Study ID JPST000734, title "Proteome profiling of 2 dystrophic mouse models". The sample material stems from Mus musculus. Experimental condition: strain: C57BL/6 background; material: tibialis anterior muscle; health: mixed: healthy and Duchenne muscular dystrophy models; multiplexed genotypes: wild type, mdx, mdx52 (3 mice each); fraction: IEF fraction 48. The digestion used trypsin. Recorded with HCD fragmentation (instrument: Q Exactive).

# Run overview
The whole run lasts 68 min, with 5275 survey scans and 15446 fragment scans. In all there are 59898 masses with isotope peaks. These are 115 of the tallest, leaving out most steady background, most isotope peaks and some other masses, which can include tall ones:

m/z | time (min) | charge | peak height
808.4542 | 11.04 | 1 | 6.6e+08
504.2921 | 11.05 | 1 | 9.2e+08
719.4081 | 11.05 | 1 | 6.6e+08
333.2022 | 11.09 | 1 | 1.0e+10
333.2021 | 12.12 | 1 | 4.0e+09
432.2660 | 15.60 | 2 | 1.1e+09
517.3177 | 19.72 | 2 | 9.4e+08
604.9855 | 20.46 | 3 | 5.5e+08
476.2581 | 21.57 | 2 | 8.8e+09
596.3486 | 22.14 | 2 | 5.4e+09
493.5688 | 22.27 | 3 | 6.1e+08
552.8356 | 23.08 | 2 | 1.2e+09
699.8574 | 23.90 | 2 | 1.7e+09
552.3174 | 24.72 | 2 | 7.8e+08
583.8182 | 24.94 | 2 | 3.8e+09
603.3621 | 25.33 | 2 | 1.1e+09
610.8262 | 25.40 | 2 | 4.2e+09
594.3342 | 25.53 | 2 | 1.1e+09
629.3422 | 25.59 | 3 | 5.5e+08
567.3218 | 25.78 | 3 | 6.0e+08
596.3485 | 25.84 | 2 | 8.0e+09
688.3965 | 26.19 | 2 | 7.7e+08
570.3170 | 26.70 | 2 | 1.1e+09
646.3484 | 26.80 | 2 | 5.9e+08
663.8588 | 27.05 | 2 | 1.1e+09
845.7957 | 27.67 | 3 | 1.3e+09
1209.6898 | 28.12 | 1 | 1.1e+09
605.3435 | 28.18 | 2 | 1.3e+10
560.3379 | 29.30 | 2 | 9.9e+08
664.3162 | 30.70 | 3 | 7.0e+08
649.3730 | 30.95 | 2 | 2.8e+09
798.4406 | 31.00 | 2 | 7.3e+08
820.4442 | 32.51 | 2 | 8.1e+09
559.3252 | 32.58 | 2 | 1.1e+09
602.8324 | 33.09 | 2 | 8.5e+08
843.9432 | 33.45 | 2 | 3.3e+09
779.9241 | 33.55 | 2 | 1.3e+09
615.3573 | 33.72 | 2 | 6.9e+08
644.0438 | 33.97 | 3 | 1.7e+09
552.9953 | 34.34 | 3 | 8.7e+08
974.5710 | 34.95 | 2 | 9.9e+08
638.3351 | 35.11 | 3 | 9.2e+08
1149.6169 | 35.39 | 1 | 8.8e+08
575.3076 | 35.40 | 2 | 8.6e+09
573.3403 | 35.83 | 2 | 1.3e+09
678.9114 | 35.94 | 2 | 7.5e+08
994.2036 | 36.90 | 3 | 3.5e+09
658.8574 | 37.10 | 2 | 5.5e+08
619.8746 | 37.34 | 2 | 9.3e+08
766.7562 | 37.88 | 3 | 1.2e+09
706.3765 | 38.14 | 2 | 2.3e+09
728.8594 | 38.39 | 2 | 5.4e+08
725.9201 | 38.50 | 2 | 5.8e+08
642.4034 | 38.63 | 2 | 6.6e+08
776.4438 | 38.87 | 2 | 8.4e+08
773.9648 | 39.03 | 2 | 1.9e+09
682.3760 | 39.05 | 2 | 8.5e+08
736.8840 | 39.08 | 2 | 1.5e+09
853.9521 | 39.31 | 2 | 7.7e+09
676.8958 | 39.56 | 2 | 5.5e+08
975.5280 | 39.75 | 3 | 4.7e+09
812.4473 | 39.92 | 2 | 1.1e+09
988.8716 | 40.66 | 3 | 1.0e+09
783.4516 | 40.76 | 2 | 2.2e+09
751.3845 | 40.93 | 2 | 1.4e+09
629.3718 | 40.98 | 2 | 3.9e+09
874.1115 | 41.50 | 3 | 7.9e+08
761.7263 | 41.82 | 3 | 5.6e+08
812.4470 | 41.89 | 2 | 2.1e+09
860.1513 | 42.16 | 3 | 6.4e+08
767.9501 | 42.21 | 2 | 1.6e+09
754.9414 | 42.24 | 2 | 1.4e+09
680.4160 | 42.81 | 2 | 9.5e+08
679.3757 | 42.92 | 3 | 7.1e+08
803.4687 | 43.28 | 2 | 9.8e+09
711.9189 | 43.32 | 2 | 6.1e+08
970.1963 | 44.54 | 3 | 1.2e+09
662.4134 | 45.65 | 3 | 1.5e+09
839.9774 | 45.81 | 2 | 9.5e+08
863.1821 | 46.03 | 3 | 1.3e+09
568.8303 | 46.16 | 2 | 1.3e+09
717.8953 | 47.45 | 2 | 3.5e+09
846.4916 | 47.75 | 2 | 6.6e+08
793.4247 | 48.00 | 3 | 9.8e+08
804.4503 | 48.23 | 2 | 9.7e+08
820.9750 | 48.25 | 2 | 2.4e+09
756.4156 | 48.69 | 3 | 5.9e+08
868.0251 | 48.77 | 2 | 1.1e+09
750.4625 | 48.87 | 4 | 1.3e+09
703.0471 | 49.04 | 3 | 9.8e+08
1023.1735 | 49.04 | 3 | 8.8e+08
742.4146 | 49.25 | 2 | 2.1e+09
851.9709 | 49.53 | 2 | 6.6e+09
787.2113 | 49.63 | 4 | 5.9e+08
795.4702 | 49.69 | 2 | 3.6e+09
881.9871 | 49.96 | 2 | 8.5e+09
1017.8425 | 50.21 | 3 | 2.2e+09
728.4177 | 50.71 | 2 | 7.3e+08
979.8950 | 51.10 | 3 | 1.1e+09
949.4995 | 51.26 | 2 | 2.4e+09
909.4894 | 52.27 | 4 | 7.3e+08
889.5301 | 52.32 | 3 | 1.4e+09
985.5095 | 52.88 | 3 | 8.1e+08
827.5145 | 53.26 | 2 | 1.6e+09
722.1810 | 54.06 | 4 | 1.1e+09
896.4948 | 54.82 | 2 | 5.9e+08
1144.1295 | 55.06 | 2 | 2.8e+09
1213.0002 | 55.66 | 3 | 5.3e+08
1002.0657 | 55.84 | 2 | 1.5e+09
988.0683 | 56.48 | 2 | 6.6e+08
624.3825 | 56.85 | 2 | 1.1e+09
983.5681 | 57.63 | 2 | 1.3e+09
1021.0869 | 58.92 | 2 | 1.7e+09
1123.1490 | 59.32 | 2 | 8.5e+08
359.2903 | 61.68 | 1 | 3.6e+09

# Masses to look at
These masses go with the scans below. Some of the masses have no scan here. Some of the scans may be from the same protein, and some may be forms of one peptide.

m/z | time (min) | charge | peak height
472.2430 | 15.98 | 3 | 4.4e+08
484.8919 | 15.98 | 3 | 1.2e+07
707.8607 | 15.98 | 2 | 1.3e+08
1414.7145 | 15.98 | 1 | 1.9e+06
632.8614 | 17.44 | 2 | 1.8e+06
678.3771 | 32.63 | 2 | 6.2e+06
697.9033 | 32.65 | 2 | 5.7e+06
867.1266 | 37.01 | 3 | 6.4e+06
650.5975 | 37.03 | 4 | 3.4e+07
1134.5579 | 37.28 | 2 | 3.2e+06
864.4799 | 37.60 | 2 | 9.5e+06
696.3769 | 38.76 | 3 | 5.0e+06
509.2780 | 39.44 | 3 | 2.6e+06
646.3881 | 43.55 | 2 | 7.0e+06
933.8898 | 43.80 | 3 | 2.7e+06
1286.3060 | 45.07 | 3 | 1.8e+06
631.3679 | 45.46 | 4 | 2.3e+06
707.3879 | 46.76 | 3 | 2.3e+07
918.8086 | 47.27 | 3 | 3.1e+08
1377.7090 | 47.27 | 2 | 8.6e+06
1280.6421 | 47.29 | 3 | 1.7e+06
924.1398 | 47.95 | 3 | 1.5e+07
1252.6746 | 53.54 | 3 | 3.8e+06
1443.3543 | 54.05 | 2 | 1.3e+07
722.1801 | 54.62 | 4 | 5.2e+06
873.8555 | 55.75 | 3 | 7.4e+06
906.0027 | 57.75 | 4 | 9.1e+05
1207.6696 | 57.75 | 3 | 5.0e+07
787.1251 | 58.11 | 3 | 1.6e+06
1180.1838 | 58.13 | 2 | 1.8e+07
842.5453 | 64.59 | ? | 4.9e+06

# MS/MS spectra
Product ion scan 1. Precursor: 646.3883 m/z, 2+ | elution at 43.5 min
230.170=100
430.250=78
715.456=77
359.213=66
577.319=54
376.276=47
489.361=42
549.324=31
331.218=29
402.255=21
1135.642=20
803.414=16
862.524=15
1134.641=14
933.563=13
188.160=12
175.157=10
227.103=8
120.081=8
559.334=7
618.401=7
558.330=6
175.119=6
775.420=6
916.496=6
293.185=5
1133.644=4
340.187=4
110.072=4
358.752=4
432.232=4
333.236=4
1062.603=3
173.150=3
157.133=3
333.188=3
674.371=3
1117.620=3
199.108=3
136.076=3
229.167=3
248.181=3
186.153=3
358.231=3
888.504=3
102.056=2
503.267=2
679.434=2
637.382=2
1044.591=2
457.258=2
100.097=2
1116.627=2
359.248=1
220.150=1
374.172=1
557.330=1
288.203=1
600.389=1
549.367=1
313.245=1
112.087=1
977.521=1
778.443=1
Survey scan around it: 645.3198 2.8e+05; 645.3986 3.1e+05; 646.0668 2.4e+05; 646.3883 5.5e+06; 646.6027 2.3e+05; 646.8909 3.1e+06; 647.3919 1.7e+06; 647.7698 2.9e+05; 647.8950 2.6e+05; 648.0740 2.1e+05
Candidate sequences:
* [TMT6plex]-EAFPELK[TMT6plex]: secure
Ion assignments:
230.170 → whole tag
430.250 → b2
715.456 → y4
359.213 → b1
577.319 → b3
376.276 → y1
489.361 → y2
549.324 → a3
331.218 → a1
402.255 → a2
803.414 → b5
862.524 → y5
933.563 → y6
227.103 → internal-PE
120.081 → immonium F
618.401 → y3
775.420 → a5
916.496 → b6
340.187 → internal-PEL
674.371 → b4
199.108 → internal-PE-CO
358.231 → y4²⁺
888.504 → a6
102.056 → immonium E
637.382 → precursor-H2O²⁺
359.248 → y1-NH3
374.172 → internal-FPE
600.389 → y3-H2O

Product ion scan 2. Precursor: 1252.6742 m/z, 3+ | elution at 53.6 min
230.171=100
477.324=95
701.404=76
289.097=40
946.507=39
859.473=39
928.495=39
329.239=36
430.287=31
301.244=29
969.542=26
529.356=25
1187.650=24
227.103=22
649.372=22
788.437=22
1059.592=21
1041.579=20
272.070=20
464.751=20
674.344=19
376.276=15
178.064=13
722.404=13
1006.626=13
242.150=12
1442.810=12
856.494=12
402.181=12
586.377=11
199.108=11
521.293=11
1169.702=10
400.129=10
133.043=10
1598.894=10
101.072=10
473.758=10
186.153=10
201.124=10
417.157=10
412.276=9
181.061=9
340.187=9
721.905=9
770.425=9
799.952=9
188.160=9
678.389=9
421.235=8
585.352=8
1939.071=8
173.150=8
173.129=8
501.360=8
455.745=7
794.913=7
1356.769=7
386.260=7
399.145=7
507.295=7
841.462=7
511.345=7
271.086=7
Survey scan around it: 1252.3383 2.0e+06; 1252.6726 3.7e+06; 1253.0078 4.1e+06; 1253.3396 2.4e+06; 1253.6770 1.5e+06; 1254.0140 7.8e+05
Candidate sequences:
* [TMT6plex]-VTVGDSASLQC[Carbamidomethyl]QLAGTPEIGVSWYK[TMT6plex]GDTK[TMT6plex] as its M+1 isotope: secure
Ion assignments:
230.171 → whole tag
477.324 → y2
701.404 → b5
289.097 → internal-QC[Carbamidomethyl]
946.507 → b8
859.473 → b7
928.495 → b8-H2O
329.239 → b1
430.287 → b2
301.244 → a1
969.542 → y13²⁺
529.356 → b3
1187.650 → b10
227.103 → internal-PE
649.372 → y4
788.437 → b6
1059.592 → b9
1041.579 → b9-H2O
376.276 → y1
722.404 → y8²⁺ M+1
1006.626 → y5
242.150 → internal-LQ
1442.810 → y8
856.494 → y11²⁺
402.181 → internal-LQC[Carbamidomethyl]
586.377 → b4
199.108 → internal-TP
1169.702 → y6
133.043 → immonium C(cam)
1598.894 → y10
101.072 → immonium Q
201.124 → internal-TV
417.157 → internal-QC[Carbamidomethyl]Q
412.276 → b2-H2O
340.187 → internal-PEI
721.905 → y8²⁺
770.425 → b6-H2O
799.952 → y10²⁺
678.389 → y7²⁺
585.352 → y6²⁺
173.129 → internal-TV-CO
501.360 → a3
841.462 → b7-H2O
511.345 → b3-H2O

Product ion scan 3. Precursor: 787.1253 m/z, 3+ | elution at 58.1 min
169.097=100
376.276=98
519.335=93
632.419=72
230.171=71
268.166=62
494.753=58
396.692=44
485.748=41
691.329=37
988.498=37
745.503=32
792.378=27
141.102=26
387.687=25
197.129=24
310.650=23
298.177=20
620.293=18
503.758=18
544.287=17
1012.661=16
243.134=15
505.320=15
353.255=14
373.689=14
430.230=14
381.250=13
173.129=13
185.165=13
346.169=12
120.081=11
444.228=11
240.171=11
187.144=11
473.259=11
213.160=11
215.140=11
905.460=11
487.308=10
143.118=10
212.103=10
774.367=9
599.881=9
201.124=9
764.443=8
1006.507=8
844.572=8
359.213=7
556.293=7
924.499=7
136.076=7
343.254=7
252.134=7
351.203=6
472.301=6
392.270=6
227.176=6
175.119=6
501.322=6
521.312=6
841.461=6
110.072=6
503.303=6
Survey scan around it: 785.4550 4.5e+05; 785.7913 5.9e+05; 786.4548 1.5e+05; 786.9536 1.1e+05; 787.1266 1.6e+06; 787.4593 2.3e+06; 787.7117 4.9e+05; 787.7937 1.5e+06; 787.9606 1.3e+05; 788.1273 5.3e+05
Candidate sequences:
* [TMT6plex]-ENM[Oxidation]ATLTVLEPAVIIE[Methyl]K[TMT6plex]: probable
Ion assignments:
376.276 → y1
519.335 → y2
632.419 → y3
230.171 → whole tag
268.166 → internal-PAV
691.329 → b4
988.498 → b7-H2O
745.503 → y4
792.378 → b5
620.293 → b3
1012.661 → y7
381.250 → internal-PAVI
473.259 → b2
905.460 → b6
774.367 → b5-H2O
1006.507 → b7
844.572 → y5
359.213 → b1
556.293 → b3-CH4SO
501.322 → y2-H2O
841.461 → b6-CH4SO

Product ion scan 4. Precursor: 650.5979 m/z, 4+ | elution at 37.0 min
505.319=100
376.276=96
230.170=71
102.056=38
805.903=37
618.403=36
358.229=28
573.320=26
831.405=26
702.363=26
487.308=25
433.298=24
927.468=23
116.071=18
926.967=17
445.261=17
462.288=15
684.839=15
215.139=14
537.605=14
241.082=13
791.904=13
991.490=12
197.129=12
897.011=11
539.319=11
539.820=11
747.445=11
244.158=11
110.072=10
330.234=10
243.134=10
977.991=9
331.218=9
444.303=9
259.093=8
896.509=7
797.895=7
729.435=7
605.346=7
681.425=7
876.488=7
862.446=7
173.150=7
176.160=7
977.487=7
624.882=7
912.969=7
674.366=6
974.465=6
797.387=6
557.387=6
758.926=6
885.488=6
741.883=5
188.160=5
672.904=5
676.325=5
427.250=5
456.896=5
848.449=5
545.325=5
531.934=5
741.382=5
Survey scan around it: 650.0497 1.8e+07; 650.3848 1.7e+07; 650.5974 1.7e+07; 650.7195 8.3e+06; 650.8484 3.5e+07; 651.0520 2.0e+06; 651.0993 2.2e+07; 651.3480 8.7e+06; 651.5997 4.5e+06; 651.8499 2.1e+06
Candidate sequences:
* [TMT6plex]-QSQEEE[Methyl]THRLEIEELEK[TMT6plex]: probable
Ion assignments:
505.319 → y2
376.276 → y1
230.170 → whole tag
102.056 → immonium E
805.903 → b11²⁺
618.403 → y3
358.229 → b1
573.320 → b3
831.405 → b5
702.363 → b4
487.308 → y2-H2O
927.468 → b13²⁺ M+1
926.967 → b13²⁺
445.261 → b2
684.839 → b9²⁺
215.139 → internal-LE-CO
537.605 → b11³⁺
241.082 → internal-EE-H2O
991.490 → b14²⁺
747.445 → y4
244.158 → y2-H2O²⁺
110.072 → immonium H
330.234 → a1
243.134 → internal-LE
259.093 → internal-EE
797.895 → b11-NH3²⁺ M+1
729.435 → y4-H2O
876.488 → y5
862.446 → b12²⁺
674.366 → a4
974.465 → b6
797.387 → b11-NH3²⁺
741.883 → b10²⁺ M+1
676.325 → b9-NH3²⁺
427.250 → b2-H2O
456.896 → b9³⁺
545.325 → a3
741.382 → b10²⁺

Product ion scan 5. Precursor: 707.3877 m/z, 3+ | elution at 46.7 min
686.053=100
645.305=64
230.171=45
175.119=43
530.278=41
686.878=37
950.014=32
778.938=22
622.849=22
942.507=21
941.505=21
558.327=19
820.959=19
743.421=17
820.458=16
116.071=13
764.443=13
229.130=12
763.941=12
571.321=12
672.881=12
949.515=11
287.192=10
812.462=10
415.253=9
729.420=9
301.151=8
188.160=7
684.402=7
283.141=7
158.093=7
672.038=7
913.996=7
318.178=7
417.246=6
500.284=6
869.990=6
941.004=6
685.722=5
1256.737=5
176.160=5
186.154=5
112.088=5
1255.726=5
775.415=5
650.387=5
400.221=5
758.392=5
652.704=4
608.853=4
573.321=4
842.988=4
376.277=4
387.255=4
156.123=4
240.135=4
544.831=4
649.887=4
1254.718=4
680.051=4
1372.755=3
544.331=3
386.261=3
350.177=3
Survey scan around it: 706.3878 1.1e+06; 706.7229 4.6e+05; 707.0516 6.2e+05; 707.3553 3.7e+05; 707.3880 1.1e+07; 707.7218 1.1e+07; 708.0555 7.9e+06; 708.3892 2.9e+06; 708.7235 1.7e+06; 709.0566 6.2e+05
Candidate sequences:
* [TMT6plex]-GQDDLK[TMT6plex]EQLAM[Oxidation]VE[Methyl]R: probable
Ion assignments:
686.053 → precursor-CH4SO³⁺
645.305 → b4
230.171 → whole tag
175.119 → y1
530.278 → b3
686.878 → b8²⁺
778.938 → b10²⁺
622.849 → b7²⁺
942.507 → y8-CH4SO M+1
941.505 → y8-CH4SO
558.327 → b6²⁺
743.421 → b9²⁺
571.321 → y5-CH4SO
672.881 → y9-H2O²⁺
287.192 → b1
812.462 → y7-CH4SO
415.253 → b2
729.420 → y10-H2O²⁺
301.151 → y2-NH3
684.402 → y6-CH4SO
158.093 → y1-NH3
318.178 → y2
417.246 → y3
500.284 → y4-CH4SO
112.088 → immonium R-NH3
400.221 → y3-NH3
758.392 → b5
387.255 → a2
1372.755 → b8

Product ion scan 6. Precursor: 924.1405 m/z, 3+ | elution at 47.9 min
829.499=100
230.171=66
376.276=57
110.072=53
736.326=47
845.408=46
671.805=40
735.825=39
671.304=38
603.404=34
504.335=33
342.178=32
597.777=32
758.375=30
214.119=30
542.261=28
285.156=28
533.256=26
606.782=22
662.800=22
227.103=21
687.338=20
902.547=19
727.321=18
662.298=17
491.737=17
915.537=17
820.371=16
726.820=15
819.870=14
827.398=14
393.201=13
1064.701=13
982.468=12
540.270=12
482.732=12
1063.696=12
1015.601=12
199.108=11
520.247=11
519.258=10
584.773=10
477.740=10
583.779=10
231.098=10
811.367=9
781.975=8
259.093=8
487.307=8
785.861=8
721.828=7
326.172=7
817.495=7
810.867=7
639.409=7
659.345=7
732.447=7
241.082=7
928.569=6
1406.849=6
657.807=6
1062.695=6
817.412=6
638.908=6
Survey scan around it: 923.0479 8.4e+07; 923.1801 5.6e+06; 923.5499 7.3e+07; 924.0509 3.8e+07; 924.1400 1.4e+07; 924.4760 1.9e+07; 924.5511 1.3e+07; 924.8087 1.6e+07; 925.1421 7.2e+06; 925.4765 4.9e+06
Candidate sequences:
* [TMT6plex]-M[Dioxidation]FFASHTEEEVSVSVPEVQK[TMT6plex]: probable
Ion assignments:
829.499 → y5
230.171 → whole tag
376.276 → y1
110.072 → immonium H
736.326 → b10²⁺ M+1
845.408 → b5
671.805 → b9²⁺ M+1
735.825 → b10²⁺
671.304 → b9²⁺
603.404 → y3
504.335 → y2
597.777 → b8-H2O²⁺
758.375 → b4
542.261 → b7²⁺
533.256 → b7-H2O²⁺
606.782 → b8²⁺
662.800 → b9-H2O²⁺ M+1
227.103 → internal-PE
687.338 → b3
727.321 → b10-H2O²⁺ M+1
662.298 → b9-H2O²⁺
491.737 → b6²⁺
820.371 → b12-H2O²⁺ M+1
726.820 → b10-H2O²⁺
819.870 → b12-H2O²⁺
827.398 → b5-H2O
393.201 → b1
982.468 → b6
540.270 → b2
482.732 → b6-H2O²⁺
1015.601 → y7
199.108 → internal-PE-CO
231.098 → internal-TE
259.093 → internal-EE
487.307 → y2-NH3
326.172 → internal-VPE
659.345 → a3
732.447 → y4
241.082 → internal-EE-H2O
928.569 → y6
817.412 → a5

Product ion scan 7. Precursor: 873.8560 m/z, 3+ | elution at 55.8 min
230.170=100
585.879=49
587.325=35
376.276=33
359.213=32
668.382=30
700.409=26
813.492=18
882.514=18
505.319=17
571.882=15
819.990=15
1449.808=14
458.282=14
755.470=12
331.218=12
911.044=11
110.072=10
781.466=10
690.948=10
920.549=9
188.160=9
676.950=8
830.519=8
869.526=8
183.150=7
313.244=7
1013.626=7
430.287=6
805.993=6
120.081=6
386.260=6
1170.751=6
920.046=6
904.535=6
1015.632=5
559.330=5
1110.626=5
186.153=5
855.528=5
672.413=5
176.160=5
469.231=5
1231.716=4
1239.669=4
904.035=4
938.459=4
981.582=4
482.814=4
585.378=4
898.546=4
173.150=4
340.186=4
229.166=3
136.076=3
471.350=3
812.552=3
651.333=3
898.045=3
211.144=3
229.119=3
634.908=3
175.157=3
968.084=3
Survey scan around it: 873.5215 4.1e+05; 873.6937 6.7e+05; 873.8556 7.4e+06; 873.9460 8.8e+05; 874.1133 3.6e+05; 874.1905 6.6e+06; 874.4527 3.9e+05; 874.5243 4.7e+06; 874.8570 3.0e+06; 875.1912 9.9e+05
Candidate sequences: unassigned

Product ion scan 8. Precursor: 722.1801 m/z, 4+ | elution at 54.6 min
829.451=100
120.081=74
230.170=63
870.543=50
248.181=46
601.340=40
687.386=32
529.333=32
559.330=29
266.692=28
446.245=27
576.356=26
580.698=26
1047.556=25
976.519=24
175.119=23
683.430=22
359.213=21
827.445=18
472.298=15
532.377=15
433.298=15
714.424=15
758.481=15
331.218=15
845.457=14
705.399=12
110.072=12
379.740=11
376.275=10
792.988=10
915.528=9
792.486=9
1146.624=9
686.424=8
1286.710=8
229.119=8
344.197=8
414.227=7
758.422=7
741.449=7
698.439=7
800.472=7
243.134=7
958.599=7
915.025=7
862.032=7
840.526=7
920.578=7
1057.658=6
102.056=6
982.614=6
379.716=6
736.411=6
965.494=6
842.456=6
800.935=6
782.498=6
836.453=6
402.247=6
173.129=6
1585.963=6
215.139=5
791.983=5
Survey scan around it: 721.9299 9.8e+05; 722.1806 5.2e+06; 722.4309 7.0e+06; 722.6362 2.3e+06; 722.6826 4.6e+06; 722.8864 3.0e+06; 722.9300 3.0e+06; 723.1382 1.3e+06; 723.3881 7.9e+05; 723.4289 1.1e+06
Candidate sequences:
* [TMT6plex]-EIELDFAVPLK[TMT6plex]DVTVPEK[TMT6plex]R: secure
Ion assignments:
829.451 → b5
120.081 → immonium F
230.170 → whole tag
870.543 → y11²⁺
601.340 → b3
529.333 → y7²⁺
266.692 → y2²⁺
580.698 → y11³⁺
1047.556 → b7
976.519 → b6
175.119 → y1
683.430 → internal-PLK[TMT6plex]D
359.213 → b1
472.298 → b2
532.377 → y2
714.424 → b4
379.740 → y4²⁺
915.528 → b12²⁺ M+1
1146.624 → b8
686.424 → y14³⁺
229.119 → internal-LD
741.449 → y4-NH3
243.134 → internal-IE
915.025 → b12²⁺
862.032 → y11-NH3²⁺
1057.658 → y7
102.056 → immonium E
782.498 → internal-PLK[TMT6plex]DV
215.139 → internal-IE-CO

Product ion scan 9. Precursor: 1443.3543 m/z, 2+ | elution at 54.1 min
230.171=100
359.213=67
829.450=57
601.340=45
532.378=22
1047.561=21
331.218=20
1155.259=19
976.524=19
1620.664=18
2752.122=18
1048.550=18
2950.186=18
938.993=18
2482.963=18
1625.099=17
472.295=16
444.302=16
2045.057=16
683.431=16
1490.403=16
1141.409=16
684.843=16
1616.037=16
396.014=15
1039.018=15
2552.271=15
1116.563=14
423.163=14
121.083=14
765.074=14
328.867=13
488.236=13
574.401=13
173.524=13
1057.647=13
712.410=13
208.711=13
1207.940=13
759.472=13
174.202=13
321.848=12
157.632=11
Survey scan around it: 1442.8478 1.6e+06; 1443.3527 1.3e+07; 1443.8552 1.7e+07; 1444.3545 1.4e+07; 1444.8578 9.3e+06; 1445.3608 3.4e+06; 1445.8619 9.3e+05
The same neutral mass as scan 8, at another charge. The peaks in common include scan 8's b1, b2, b3, b5, b6, b7, y2 and y7.
Candidate sequences:
* [TMT6plex]-EIELDFAVPLK[TMT6plex]DVTVPEK[TMT6plex]R: probable
Ion assignments:
230.171 → whole tag
359.213 → b1
829.450 → b5
601.340 → b3
532.378 → y2
1047.561 → b7
331.218 → a1
976.524 → b6
472.295 → b2
444.302 → a2
683.431 → internal-PLK[TMT6plex]D
1057.647 → y7

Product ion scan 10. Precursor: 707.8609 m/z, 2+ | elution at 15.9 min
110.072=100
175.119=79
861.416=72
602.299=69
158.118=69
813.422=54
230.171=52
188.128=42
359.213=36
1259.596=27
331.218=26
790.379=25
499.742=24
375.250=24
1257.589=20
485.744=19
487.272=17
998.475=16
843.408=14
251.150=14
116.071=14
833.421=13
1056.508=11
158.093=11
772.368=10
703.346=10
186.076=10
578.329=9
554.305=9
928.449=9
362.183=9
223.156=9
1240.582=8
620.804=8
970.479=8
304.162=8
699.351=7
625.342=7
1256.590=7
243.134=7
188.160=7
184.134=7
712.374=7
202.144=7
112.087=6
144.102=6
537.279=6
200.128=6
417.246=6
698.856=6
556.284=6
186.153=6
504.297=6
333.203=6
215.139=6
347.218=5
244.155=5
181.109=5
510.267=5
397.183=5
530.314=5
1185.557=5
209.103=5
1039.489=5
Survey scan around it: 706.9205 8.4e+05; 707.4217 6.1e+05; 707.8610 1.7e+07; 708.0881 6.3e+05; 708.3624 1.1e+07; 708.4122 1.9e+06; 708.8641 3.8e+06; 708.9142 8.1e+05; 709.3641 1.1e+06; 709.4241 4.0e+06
Candidate sequences:
* [TMT6plex]-EQDTSAHLER: secure
Ion assignments:
110.072 → immonium H
175.119 → y1
861.416 → b6
602.299 → b3
813.422 → y7
230.171 → whole tag
359.213 → b1
331.218 → a1
790.379 → b5
499.742 → b7²⁺
487.272 → b2
998.475 → b7
843.408 → b6-H2O
251.150 → internal-HL
833.421 → a6
1056.508 → y9
158.093 → y1-NH3
772.368 → b5-H2O
703.346 → b4
554.305 → y4
928.449 → y8
223.156 → internal-HL-CO
620.804 → b9²⁺
970.479 → a7
304.162 → y2
699.351 → precursor-NH3²⁺
625.342 → y5
243.134 → internal-LE
712.374 → y6
112.087 → immonium R-NH3
537.279 → y4-NH3
417.246 → y3
698.856 → precursor-H2O²⁺
556.284 → b8²⁺
215.139 → internal-LE-CO
181.109 → internal-AH-CO
397.183 → internal-TSAH
209.103 → internal-AH
1039.489 → y9-NH3

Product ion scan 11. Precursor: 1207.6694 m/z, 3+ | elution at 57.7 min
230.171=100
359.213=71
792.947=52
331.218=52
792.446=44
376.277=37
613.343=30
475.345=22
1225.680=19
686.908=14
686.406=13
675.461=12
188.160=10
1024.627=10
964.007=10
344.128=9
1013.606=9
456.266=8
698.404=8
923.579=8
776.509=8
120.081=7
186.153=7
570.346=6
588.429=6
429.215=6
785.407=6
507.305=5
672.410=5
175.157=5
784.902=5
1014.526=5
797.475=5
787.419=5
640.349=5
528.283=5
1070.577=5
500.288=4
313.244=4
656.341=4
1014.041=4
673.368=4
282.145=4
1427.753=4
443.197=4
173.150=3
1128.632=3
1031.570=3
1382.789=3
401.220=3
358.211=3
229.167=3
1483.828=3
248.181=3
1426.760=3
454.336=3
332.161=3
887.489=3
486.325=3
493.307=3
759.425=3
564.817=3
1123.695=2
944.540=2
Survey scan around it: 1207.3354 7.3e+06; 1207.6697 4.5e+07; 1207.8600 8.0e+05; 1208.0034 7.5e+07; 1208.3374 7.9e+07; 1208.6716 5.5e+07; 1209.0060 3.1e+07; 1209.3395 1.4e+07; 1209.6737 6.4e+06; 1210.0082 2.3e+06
Candidate sequences:
* [TMT6plex]-EPPSFVQK[TMT6plex]PDPMDVLTGSNVTFTSIVK[TMT6plex]: secure
Ion assignments:
230.171 → whole tag
359.213 → b1
792.947 → b10²⁺ M+1
331.218 → a1
792.446 → b10²⁺
376.277 → y1
475.345 → y2
686.908 → b8²⁺ M+1
686.406 → b8²⁺
675.461 → y4
1024.627 → y7
964.007 → b13²⁺
344.128 → internal-DPM
456.266 → b2
698.404 → internal-QK[TMT6plex]PD
923.579 → y6
776.509 → y5
120.081 → immonium F
570.346 → internal-K[TMT6plex]PD
588.429 → y3
429.215 → internal-PPSF
787.419 → b5
640.349 → b4
528.283 → internal-PPSFV
656.341 → internal-PPSFVQ
282.145 → internal-PPS
443.197 → internal-PMDV
332.161 → internal-PSF
486.325 → internal-QK[TMT6plex]
759.425 → a5
1123.695 → y8

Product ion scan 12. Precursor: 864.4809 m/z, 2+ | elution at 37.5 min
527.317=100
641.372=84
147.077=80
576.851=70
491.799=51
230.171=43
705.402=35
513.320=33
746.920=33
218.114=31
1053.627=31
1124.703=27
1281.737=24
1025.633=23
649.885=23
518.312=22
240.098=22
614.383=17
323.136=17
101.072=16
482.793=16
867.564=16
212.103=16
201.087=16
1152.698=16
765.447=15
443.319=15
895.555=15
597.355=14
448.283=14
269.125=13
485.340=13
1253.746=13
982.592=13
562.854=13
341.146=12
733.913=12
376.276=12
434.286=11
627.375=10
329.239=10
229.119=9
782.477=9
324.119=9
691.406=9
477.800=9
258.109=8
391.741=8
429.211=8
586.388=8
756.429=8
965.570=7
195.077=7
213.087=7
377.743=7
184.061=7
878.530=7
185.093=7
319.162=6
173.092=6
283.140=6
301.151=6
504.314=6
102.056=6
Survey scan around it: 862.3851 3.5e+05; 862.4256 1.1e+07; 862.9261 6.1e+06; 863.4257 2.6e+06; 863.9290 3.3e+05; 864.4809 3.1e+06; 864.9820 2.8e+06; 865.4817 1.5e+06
Candidate sequences:
* [TMT6plex]-VREPAISAVEQTAQ: secure
Ion assignments:
527.317 → b8²⁺
641.372 → b10²⁺
147.077 → y1
576.851 → b9²⁺
491.799 → b7²⁺
230.171 → whole tag
705.402 → b11²⁺
746.920 → b12-H2O²⁺
218.114 → y2
1053.627 → b8
1124.703 → a9
1281.737 → b10
1025.633 → a8
518.312 → b8-H2O²⁺
240.098 → internal-EQ-H2O
614.383 → b3
101.072 → immonium Q
482.793 → b7-H2O²⁺
867.564 → a6
201.087 → y2-NH3
1152.698 → b9
765.447 → b5-NH3
895.555 → b6
597.355 → b3-NH3
485.340 → b2
1253.746 → a10
982.592 → b7
329.239 → b1
229.119 → internal-VE
782.477 → b5
258.109 → internal-EQ
429.211 → y4-H2O
586.388 → a3
965.570 → b7-NH3
878.530 → b6-NH3
319.162 → y3
173.092 → internal-TA
301.151 → y3-H2O
102.056 → immonium E

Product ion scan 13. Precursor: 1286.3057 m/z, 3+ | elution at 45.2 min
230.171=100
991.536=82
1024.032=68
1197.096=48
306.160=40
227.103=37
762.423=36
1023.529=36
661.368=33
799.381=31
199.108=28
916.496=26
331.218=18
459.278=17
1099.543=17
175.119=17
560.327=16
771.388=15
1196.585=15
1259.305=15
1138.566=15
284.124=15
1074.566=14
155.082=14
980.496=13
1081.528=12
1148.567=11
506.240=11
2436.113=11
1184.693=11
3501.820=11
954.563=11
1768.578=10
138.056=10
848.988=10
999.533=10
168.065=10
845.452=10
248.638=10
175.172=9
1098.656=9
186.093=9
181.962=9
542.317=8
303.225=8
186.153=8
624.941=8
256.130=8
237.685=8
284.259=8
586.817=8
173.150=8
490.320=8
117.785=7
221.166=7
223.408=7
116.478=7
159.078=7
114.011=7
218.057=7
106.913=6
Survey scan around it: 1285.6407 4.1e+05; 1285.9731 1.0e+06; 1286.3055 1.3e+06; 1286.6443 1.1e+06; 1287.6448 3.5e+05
Candidate sequences:
* [TMT6plex]-TQTTTM[Oxidation]ATGPEVPPPWK[TMT6plex]QEGYVASSTEAEMR as its M+2 isotope: probable
* [TMT6plex]-TQTTTM[Oxidation]ATGPEVPPPWK[TMT6plex]Q[Deamidated]EGYVASSTEAEMR as its M+1 isotope: outside chance
Deamidation and a 13C precursor both add about 1 Da.
Ion assignments, assuming the first:
230.171 → whole tag
1197.096 → y19²⁺ M+1
306.160 → y2
762.423 → b5
661.368 → b4
916.496 → b7-CH4SO
331.218 → b1
459.278 → b2
1099.543 → y17²⁺
175.119 → y1
560.327 → b3
1196.585 → y19²⁺
1138.566 → b9
284.124 → internal-GPE
1074.566 → b9-CH4SO
980.496 → b7
1081.528 → b8
506.240 → y4
845.452 → b6-CH4SO
542.317 → b3-H2O
303.225 → a1
256.130 → internal-TGP

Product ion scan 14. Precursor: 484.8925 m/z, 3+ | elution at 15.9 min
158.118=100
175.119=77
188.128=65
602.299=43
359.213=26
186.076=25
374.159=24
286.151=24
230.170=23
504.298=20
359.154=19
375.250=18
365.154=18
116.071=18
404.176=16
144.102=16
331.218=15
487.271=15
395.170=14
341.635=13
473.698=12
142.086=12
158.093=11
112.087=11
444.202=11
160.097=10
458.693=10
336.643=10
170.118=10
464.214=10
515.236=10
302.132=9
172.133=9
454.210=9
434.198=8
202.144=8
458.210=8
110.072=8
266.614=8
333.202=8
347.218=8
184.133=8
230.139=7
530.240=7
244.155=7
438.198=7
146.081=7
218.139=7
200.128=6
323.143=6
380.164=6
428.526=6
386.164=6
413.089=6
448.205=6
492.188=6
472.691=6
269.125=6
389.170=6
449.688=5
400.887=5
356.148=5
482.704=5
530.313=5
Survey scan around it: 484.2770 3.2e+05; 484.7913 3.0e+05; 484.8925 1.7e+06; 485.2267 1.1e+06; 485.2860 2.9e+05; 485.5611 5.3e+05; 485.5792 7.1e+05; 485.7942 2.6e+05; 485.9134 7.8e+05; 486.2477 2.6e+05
Candidate sequences: none found

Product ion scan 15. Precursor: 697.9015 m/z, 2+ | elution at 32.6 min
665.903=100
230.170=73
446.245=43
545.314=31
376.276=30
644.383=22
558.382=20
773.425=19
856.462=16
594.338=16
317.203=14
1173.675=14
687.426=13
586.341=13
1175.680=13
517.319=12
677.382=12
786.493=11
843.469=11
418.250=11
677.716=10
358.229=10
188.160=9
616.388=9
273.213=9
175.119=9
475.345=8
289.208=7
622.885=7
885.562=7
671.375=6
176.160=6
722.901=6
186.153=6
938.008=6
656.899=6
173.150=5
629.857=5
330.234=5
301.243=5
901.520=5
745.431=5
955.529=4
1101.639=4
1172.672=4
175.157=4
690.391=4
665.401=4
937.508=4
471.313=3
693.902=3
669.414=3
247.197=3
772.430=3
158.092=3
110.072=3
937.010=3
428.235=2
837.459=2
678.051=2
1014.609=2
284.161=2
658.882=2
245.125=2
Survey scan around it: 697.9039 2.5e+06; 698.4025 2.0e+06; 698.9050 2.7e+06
Candidate sequences:
* [TMT6plex]-SEVVEM[Oxidation]VK[TMT6plex]: secure
Ion assignments:
665.903 → precursor-CH4SO²⁺
230.170 → whole tag
446.245 → b2
545.314 → b3
376.276 → y1
644.383 → b4
558.382 → y3-CH4SO
773.425 → b5
856.462 → b6-CH4SO
317.203 → b1
687.426 → y4-CH4SO
517.319 → a3
786.493 → y5-CH4SO
418.250 → a2
616.388 → a4
475.345 → y2
289.208 → a1
885.562 → y6-CH4SO
745.431 → a5
955.529 → b7-CH4SO
428.235 → b2-H2O
1014.609 → y7-CH4SO

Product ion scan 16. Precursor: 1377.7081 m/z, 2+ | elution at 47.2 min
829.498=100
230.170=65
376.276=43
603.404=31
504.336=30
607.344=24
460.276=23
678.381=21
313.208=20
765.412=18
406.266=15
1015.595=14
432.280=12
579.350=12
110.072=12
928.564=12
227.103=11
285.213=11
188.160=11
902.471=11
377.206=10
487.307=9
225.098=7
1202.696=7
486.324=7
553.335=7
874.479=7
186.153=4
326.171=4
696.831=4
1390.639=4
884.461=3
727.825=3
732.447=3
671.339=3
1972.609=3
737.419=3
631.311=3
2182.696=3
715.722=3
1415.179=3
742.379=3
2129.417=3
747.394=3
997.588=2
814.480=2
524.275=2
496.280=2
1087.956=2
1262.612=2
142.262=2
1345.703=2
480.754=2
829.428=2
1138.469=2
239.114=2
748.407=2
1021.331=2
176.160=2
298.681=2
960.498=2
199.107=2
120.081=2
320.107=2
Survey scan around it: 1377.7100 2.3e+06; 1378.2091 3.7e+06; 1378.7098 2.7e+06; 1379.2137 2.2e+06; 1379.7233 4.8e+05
Relative to scan 6, the neutral mass is about 16.00 Da lighter. Recurring here: that scan's y1, y2, y3, y4, y5, y6 and y7. Moved by the same mass, divided by the ion's charge: that scan's b1 to 377.206, b2 to 524.275, b3 to 671.339, b4 to 742.379, b10²⁺ to 727.825.
Candidate sequences:
* [TMT6plex]-M[Oxidation]FFASHTEEEVSVSVPEVQK[TMT6plex]: secure
Ion assignments:
829.498 → y5
230.170 → whole tag
376.276 → y1
603.404 → y3
504.336 → y2
607.344 → b3-CH4SO
460.276 → b2-CH4SO
678.381 → b4-CH4SO
765.412 → b5-CH4SO
1015.595 → y7
110.072 → immonium H
928.564 → y6
227.103 → internal-PE
902.471 → b6-CH4SO
377.206 → b1
487.307 → y2-NH3
225.098 → internal-SH
486.324 → y2-H2O
326.171 → internal-VPE
1390.639 → b10-CH4SO
727.825 → b10²⁺
732.447 → y4
671.339 → b3
742.379 → b4
997.588 → y7-H2O
524.275 → b2
496.280 → a2
1345.703 → precursor-CH4SO²⁺
239.114 → internal-HT
199.107 → internal-PE-CO
120.081 → immonium F

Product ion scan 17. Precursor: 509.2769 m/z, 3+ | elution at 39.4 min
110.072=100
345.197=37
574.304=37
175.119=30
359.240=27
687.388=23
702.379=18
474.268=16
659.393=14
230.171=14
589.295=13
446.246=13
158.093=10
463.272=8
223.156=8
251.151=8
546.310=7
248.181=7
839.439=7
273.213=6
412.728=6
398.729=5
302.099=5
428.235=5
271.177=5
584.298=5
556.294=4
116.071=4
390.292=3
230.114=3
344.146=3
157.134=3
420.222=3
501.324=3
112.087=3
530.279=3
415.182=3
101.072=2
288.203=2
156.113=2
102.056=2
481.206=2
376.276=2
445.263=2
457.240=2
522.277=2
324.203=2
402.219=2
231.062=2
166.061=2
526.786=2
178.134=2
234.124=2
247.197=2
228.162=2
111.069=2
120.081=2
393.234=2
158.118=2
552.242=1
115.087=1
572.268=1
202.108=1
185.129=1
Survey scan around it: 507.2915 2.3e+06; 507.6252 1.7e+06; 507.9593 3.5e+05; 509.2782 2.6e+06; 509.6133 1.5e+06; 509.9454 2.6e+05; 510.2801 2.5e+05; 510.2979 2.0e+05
Candidate sequences:
* [TMT6plex]-DTQLHLDDALR: secure
Ion assignments:
110.072 → immonium H
345.197 → b1
574.304 → b3
175.119 → y1
359.240 → y3
687.388 → b4
702.379 → y6
474.268 → y4
659.393 → a4
230.171 → whole tag
589.295 → y5
446.246 → b2
158.093 → y1-NH3
223.156 → internal-LH-CO
251.151 → internal-LH
546.310 → a3
839.439 → y7
412.728 → b5²⁺
302.099 → internal-DDA
428.235 → b2-H2O
271.177 → y2-NH3
584.298 → b8²⁺
556.294 → b3-H2O
230.114 → internal-TQ
344.146 → internal-LDD
157.134 → internal-AL-CO
420.222 → y7²⁺
112.087 → immonium R-NH3
415.182 → internal-LDDA
101.072 → immonium Q
288.203 → y2
481.206 → internal-HLDD
457.240 → y4-NH3
231.062 → internal-DD
526.786 → b7²⁺
572.268 → y5-NH3
185.129 → internal-AL

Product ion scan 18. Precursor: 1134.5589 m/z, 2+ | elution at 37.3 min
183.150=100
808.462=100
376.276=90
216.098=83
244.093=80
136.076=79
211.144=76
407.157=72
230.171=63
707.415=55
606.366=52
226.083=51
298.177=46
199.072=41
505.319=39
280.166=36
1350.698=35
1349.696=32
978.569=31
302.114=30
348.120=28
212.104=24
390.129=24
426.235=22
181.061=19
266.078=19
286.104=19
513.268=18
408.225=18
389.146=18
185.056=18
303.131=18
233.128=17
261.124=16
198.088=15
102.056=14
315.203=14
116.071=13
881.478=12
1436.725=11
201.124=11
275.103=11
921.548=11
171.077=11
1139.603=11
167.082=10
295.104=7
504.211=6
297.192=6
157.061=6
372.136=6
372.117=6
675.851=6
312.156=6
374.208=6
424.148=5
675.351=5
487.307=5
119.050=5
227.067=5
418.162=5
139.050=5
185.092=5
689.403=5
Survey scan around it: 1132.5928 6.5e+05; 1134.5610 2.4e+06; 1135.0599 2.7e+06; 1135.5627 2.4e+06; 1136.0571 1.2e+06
Candidate sequences:
* NEYPLSQSPNC[Carbamidomethyl]GITTTEK[TMT6plex]: secure
Ion assignments:
183.150 → internal-PL-CO
808.462 → y5
376.276 → y1
216.098 → a2
244.093 → b2
136.076 → immonium Y
211.144 → internal-PL
407.157 → b3
230.171 → whole tag
707.415 → y4
606.366 → y3
226.083 → b2-H2O
298.177 → internal-PLS
505.319 → y2
280.166 → internal-PLS-H2O
1350.698 → y10 M+1
1349.696 → y10
978.569 → y7
212.104 → internal-PN
390.129 → b3-NH3
426.235 → internal-PLSQ
513.268 → internal-PLSQS
389.146 → b3-H2O
303.131 → internal-SQS
233.128 → internal-YP-CO
261.124 → internal-YP
102.056 → immonium E
1436.725 → y11
201.124 → internal-LS
921.548 → y6
167.082 → internal-SP-H2O
504.211 → b4
372.136 → internal-PNC[Carbamidomethyl]
675.851 → y10²⁺ M+1
374.208 → internal-YPL
675.351 → y10²⁺
487.307 → y2-H2O
227.067 → b2-NH3
185.092 → internal-SP
689.403 → y4-H2O

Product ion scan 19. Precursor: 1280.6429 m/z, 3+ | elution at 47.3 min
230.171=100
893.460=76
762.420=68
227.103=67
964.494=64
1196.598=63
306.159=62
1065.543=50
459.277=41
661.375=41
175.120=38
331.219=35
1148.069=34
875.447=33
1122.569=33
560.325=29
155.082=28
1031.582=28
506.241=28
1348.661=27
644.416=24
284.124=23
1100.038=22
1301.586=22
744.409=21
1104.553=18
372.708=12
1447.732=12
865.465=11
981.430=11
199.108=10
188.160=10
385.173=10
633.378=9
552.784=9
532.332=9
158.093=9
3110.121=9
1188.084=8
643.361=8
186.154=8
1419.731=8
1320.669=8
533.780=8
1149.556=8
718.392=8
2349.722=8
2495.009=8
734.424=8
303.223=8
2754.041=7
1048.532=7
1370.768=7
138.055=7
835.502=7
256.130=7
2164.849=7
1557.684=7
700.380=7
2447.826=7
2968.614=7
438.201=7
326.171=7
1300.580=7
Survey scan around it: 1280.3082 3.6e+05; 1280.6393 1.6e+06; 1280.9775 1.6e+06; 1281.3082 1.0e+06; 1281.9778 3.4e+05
Candidate sequences:
* [TMT6plex]-TQTTTMATGPEVPPPWK[TMT6plex]QEGYVASSTEAEMR as its M+1 isotope: secure
Ion assignments:
230.171 → whole tag
893.460 → b6
762.420 → b5
227.103 → internal-PE
964.494 → b7
1196.598 → y19²⁺
306.159 → y2
1065.543 → b8
459.277 → b2
661.375 → b4
175.120 → y1
331.219 → b1
1148.069 → y18²⁺
875.447 → b6-H2O
1122.569 → b9
560.325 → b3
155.082 → internal-GP
506.241 → y4
1348.661 → b11
284.124 → internal-GPE
1301.586 → y12 M+1
744.409 → b5-H2O
1104.553 → b9-H2O
1447.732 → b12
865.465 → a6
981.430 → y9
199.108 → internal-PE-CO
385.173 → internal-TGPE
633.378 → a4
532.332 → a3
158.093 → y1-NH3
1188.084 → y19-NH3²⁺
643.361 → b4-H2O
1419.731 → a12
1320.669 → a11
734.424 → a5
303.223 → a1
835.502 → internal-PPPWK[TMT6plex]
256.130 → internal-TGP
1557.684 → y14
326.171 → internal-PEV
1300.580 → y12

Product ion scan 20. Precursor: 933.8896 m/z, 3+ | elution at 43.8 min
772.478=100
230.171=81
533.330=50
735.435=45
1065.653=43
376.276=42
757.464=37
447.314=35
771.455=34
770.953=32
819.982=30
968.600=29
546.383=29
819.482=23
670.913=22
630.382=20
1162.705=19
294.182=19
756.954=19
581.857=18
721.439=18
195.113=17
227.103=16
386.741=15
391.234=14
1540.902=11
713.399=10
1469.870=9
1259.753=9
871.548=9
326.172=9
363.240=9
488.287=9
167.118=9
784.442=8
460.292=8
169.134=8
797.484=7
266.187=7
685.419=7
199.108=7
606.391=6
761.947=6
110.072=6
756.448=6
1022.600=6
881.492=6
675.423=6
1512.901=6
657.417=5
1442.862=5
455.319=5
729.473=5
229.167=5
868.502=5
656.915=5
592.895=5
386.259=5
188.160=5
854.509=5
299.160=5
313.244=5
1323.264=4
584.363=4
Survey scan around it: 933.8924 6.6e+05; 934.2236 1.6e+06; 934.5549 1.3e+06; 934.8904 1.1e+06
Candidate sequences:
* [TMT6plex]-VVTK[Succinyl]PK[TMT6plex]EEAPPPPVPEVAK[TMT6plex]: probable
Ion assignments:
772.478 → y5
230.171 → whole tag
533.330 → y8²⁺
735.435 → b8²⁺
1065.653 → y8
376.276 → y1
757.464 → b4
447.314 → y2
771.455 → b9²⁺ M+1
770.953 → b9²⁺
819.982 → b10²⁺ M+1
968.600 → y7
546.383 → y3
819.482 → b10²⁺
670.913 → b7²⁺
630.382 → y10²⁺
1162.705 → y9
294.182 → internal-PPV
581.857 → y9²⁺
195.113 → internal-PP
227.103 → internal-PE
386.741 → y5²⁺
391.234 → internal-PPPV
1540.902 → b9
713.399 → internal-PK[TMT6plex]EE
1469.870 → b8
1259.753 → y10
871.548 → y6
326.172 → internal-K[Succinyl]P
488.287 → internal-PPPPV
167.118 → internal-PP-CO
784.442 → internal-PK[TMT6plex]EEA
199.108 → internal-PE-CO
606.391 → b6²⁺
761.947 → b9-H2O²⁺
881.492 → internal-PK[TMT6plex]EEAP
675.423 → y4
1512.901 → a9
657.417 → y4-H2O
455.319 → internal-PK[TMT6plex]
729.473 → a4
584.363 → internal-PK[TMT6plex]E

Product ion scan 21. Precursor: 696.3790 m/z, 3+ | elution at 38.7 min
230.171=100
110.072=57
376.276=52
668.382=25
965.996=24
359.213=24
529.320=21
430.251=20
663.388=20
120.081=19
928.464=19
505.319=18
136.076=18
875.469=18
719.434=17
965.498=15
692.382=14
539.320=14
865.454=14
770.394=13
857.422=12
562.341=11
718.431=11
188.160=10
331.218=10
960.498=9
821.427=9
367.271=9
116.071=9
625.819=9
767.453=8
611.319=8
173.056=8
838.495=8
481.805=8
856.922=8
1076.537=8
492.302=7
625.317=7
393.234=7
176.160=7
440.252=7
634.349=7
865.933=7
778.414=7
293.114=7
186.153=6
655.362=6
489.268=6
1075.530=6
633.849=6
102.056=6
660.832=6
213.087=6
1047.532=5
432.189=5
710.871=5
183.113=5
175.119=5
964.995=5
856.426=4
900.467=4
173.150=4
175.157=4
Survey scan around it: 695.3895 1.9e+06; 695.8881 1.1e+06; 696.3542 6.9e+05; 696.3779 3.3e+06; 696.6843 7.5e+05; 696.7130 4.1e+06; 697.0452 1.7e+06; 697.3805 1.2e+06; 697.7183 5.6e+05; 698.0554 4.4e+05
Candidate sequences:
* [TMT6plex]-EAVYERE[Methyl]EAVYEK[TMT6plex]: uncertain
* [TMT6plex]-EAVYEREE[Methyl]AVYEK[TMT6plex]: uncertain
Same sequence; the site is what is uncertain.
Ion assignments, assuming the first:
230.171 → whole tag
376.276 → y1
668.382 → y3
359.213 → b1
529.320 → b3
430.251 → b2
505.319 → y2
136.076 → immonium Y
692.382 → b4
857.422 → b12²⁺ M+2
331.218 → a1
960.498 → b6-NH3
821.427 → b5
625.819 → b8²⁺ M+1
767.453 → y4
838.495 → y5
856.922 → b12²⁺ M+1
625.317 → b8²⁺
634.349 → y8²⁺ M+1
489.268 → b6²⁺
633.849 → y8²⁺
102.056 → immonium E
660.832 → b9²⁺
856.426 → b12²⁺

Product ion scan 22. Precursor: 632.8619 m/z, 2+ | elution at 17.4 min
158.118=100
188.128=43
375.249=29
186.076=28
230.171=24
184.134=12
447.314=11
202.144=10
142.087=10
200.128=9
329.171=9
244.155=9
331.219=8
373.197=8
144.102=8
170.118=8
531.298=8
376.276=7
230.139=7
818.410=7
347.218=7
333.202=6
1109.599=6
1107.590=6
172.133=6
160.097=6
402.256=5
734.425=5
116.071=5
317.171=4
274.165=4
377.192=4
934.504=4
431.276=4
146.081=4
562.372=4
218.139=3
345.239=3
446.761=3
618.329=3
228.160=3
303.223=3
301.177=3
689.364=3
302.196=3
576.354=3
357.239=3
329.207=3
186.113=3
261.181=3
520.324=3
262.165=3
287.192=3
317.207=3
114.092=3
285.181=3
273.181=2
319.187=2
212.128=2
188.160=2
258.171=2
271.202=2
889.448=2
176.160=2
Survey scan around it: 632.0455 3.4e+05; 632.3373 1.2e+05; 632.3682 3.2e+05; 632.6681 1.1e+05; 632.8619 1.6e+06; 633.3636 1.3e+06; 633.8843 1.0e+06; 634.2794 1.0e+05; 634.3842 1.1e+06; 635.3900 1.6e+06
Candidate sequences:
* [TMT6plex]-TAESAEAK[TMT6plex]: probable
Ion assignments:
230.171 → whole tag
447.314 → y2
331.219 → b1
531.298 → b3
376.276 → y1
818.410 → b6
402.256 → b2
734.425 → y5
934.504 → y7
618.329 → b4
303.223 → a1
689.364 → b5
576.354 → y3
889.448 → b7

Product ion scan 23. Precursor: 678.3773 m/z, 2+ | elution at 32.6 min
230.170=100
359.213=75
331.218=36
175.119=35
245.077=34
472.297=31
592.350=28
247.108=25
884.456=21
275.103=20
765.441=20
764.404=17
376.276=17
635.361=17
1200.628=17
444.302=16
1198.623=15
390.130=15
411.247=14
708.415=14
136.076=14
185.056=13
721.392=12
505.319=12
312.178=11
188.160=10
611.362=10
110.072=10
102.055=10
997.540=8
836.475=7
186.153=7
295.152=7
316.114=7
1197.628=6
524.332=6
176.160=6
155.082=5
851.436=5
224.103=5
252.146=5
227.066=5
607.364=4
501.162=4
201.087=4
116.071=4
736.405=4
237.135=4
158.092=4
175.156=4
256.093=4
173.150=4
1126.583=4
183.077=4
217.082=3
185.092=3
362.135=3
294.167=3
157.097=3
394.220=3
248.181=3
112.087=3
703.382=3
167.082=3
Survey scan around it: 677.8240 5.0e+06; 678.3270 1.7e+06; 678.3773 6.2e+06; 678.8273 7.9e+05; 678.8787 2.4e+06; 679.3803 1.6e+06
Candidate sequences: none found

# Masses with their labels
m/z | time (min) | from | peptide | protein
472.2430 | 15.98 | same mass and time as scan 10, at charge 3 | [TMT6plex]-EQDTSAHLER | Myh4 (or a close relative)
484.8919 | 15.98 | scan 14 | no label | -
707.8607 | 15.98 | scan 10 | [TMT6plex]-EQDTSAHLER | Myh4 (or a close relative)
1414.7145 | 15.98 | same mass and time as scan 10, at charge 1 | [TMT6plex]-EQDTSAHLER | Myh4 (or a close relative)
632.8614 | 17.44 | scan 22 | [TMT6plex]-TAESAEAK[TMT6plex] | a variant or close relative of Ttn
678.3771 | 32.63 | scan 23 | no label | -
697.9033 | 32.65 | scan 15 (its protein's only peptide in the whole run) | [TMT6plex]-SEVVEM[Oxidation]VK[TMT6plex] | Atp8a1 (rests on one peptide)
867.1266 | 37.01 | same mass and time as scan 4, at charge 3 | [TMT6plex]-QSQEEE[Methyl]THRLEIEELEK[TMT6plex] | Ttn
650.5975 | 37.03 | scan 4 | [TMT6plex]-QSQEEE[Methyl]THRLEIEELEK[TMT6plex] | Ttn
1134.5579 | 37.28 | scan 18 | NEYPLSQSPNC[Carbamidomethyl]GITTTEK[TMT6plex] | Ttn
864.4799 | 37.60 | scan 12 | [TMT6plex]-VREPAISAVEQTAQ | Ttn
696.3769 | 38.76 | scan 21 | [TMT6plex]-EAVYERE[Methyl]EAVYEK[TMT6plex] (site uncertain) | Ttn
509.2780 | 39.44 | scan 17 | [TMT6plex]-DTQLHLDDALR | Myh4 (or a close relative)
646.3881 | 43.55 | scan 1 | [TMT6plex]-EAFPELK[TMT6plex] | Ttn
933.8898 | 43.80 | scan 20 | [TMT6plex]-VVTK[Succinyl]PK[TMT6plex]EEAPPPPVPEVAK[TMT6plex] | a variant or close relative of Ttn
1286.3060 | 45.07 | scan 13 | [TMT6plex]-TQTTTM[Oxidation]ATGPEVPPPWK[TMT6plex]QEGYVASSTEAEMR as its M+2 isotope | Ttn
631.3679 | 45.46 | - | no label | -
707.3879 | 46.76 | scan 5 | [TMT6plex]-GQDDLK[TMT6plex]EQLAM[Oxidation]VE[Methyl]R | Myh4
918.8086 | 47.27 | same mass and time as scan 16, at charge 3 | [TMT6plex]-M[Oxidation]FFASHTEEEVSVSVPEVQK[TMT6plex] | Ttn
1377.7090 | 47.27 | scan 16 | [TMT6plex]-M[Oxidation]FFASHTEEEVSVSVPEVQK[TMT6plex] | Ttn
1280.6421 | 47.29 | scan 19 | [TMT6plex]-TQTTTMATGPEVPPPWK[TMT6plex]QEGYVASSTEAEMR as its M+1 isotope | Ttn
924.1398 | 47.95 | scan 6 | [TMT6plex]-M[Dioxidation]FFASHTEEEVSVSVPEVQK[TMT6plex] | Ttn
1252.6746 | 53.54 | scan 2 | [TMT6plex]-VTVGDSASLQC[Carbamidomethyl]QLAGTPEIGVSWYK[TMT6plex]GDTK[TMT6plex] as its M+1 isotope | Ttn
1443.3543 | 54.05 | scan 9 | [TMT6plex]-EIELDFAVPLK[TMT6plex]DVTVPEK[TMT6plex]R | Ttn
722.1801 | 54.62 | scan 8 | [TMT6plex]-EIELDFAVPLK[TMT6plex]DVTVPEK[TMT6plex]R | Ttn
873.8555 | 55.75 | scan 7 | no label | -
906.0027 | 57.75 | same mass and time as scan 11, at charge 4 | [TMT6plex]-EPPSFVQK[TMT6plex]PDPMDVLTGSNVTFTSIVK[TMT6plex] | Ttn
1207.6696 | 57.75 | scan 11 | [TMT6plex]-EPPSFVQK[TMT6plex]PDPMDVLTGSNVTFTSIVK[TMT6plex] | Ttn
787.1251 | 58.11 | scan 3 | [TMT6plex]-ENM[Oxidation]ATLTVLEPAVIIE[Methyl]K[TMT6plex] | Ttn
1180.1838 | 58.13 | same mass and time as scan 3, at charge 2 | [TMT6plex]-ENM[Oxidation]ATLTVLEPAVIIE[Methyl]K[TMT6plex] | Ttn
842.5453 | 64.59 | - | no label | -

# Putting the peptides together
- Scans 1, 2, 3, 4, 6, 8, 9, 11, 12, 13, 16, 18, 19, 20, 21 and 22: 13 peptides of Titin (Ttn, A2ASS6) or of its close relatives.
- Scans 5, 10 and 17: 3 peptides of Myosin-4 (Myh4, Q5SX39). These scans cover residues 1656-1680 and 1776-1785 of its 1939 residues. 2 of the peptides could also come from a close relative.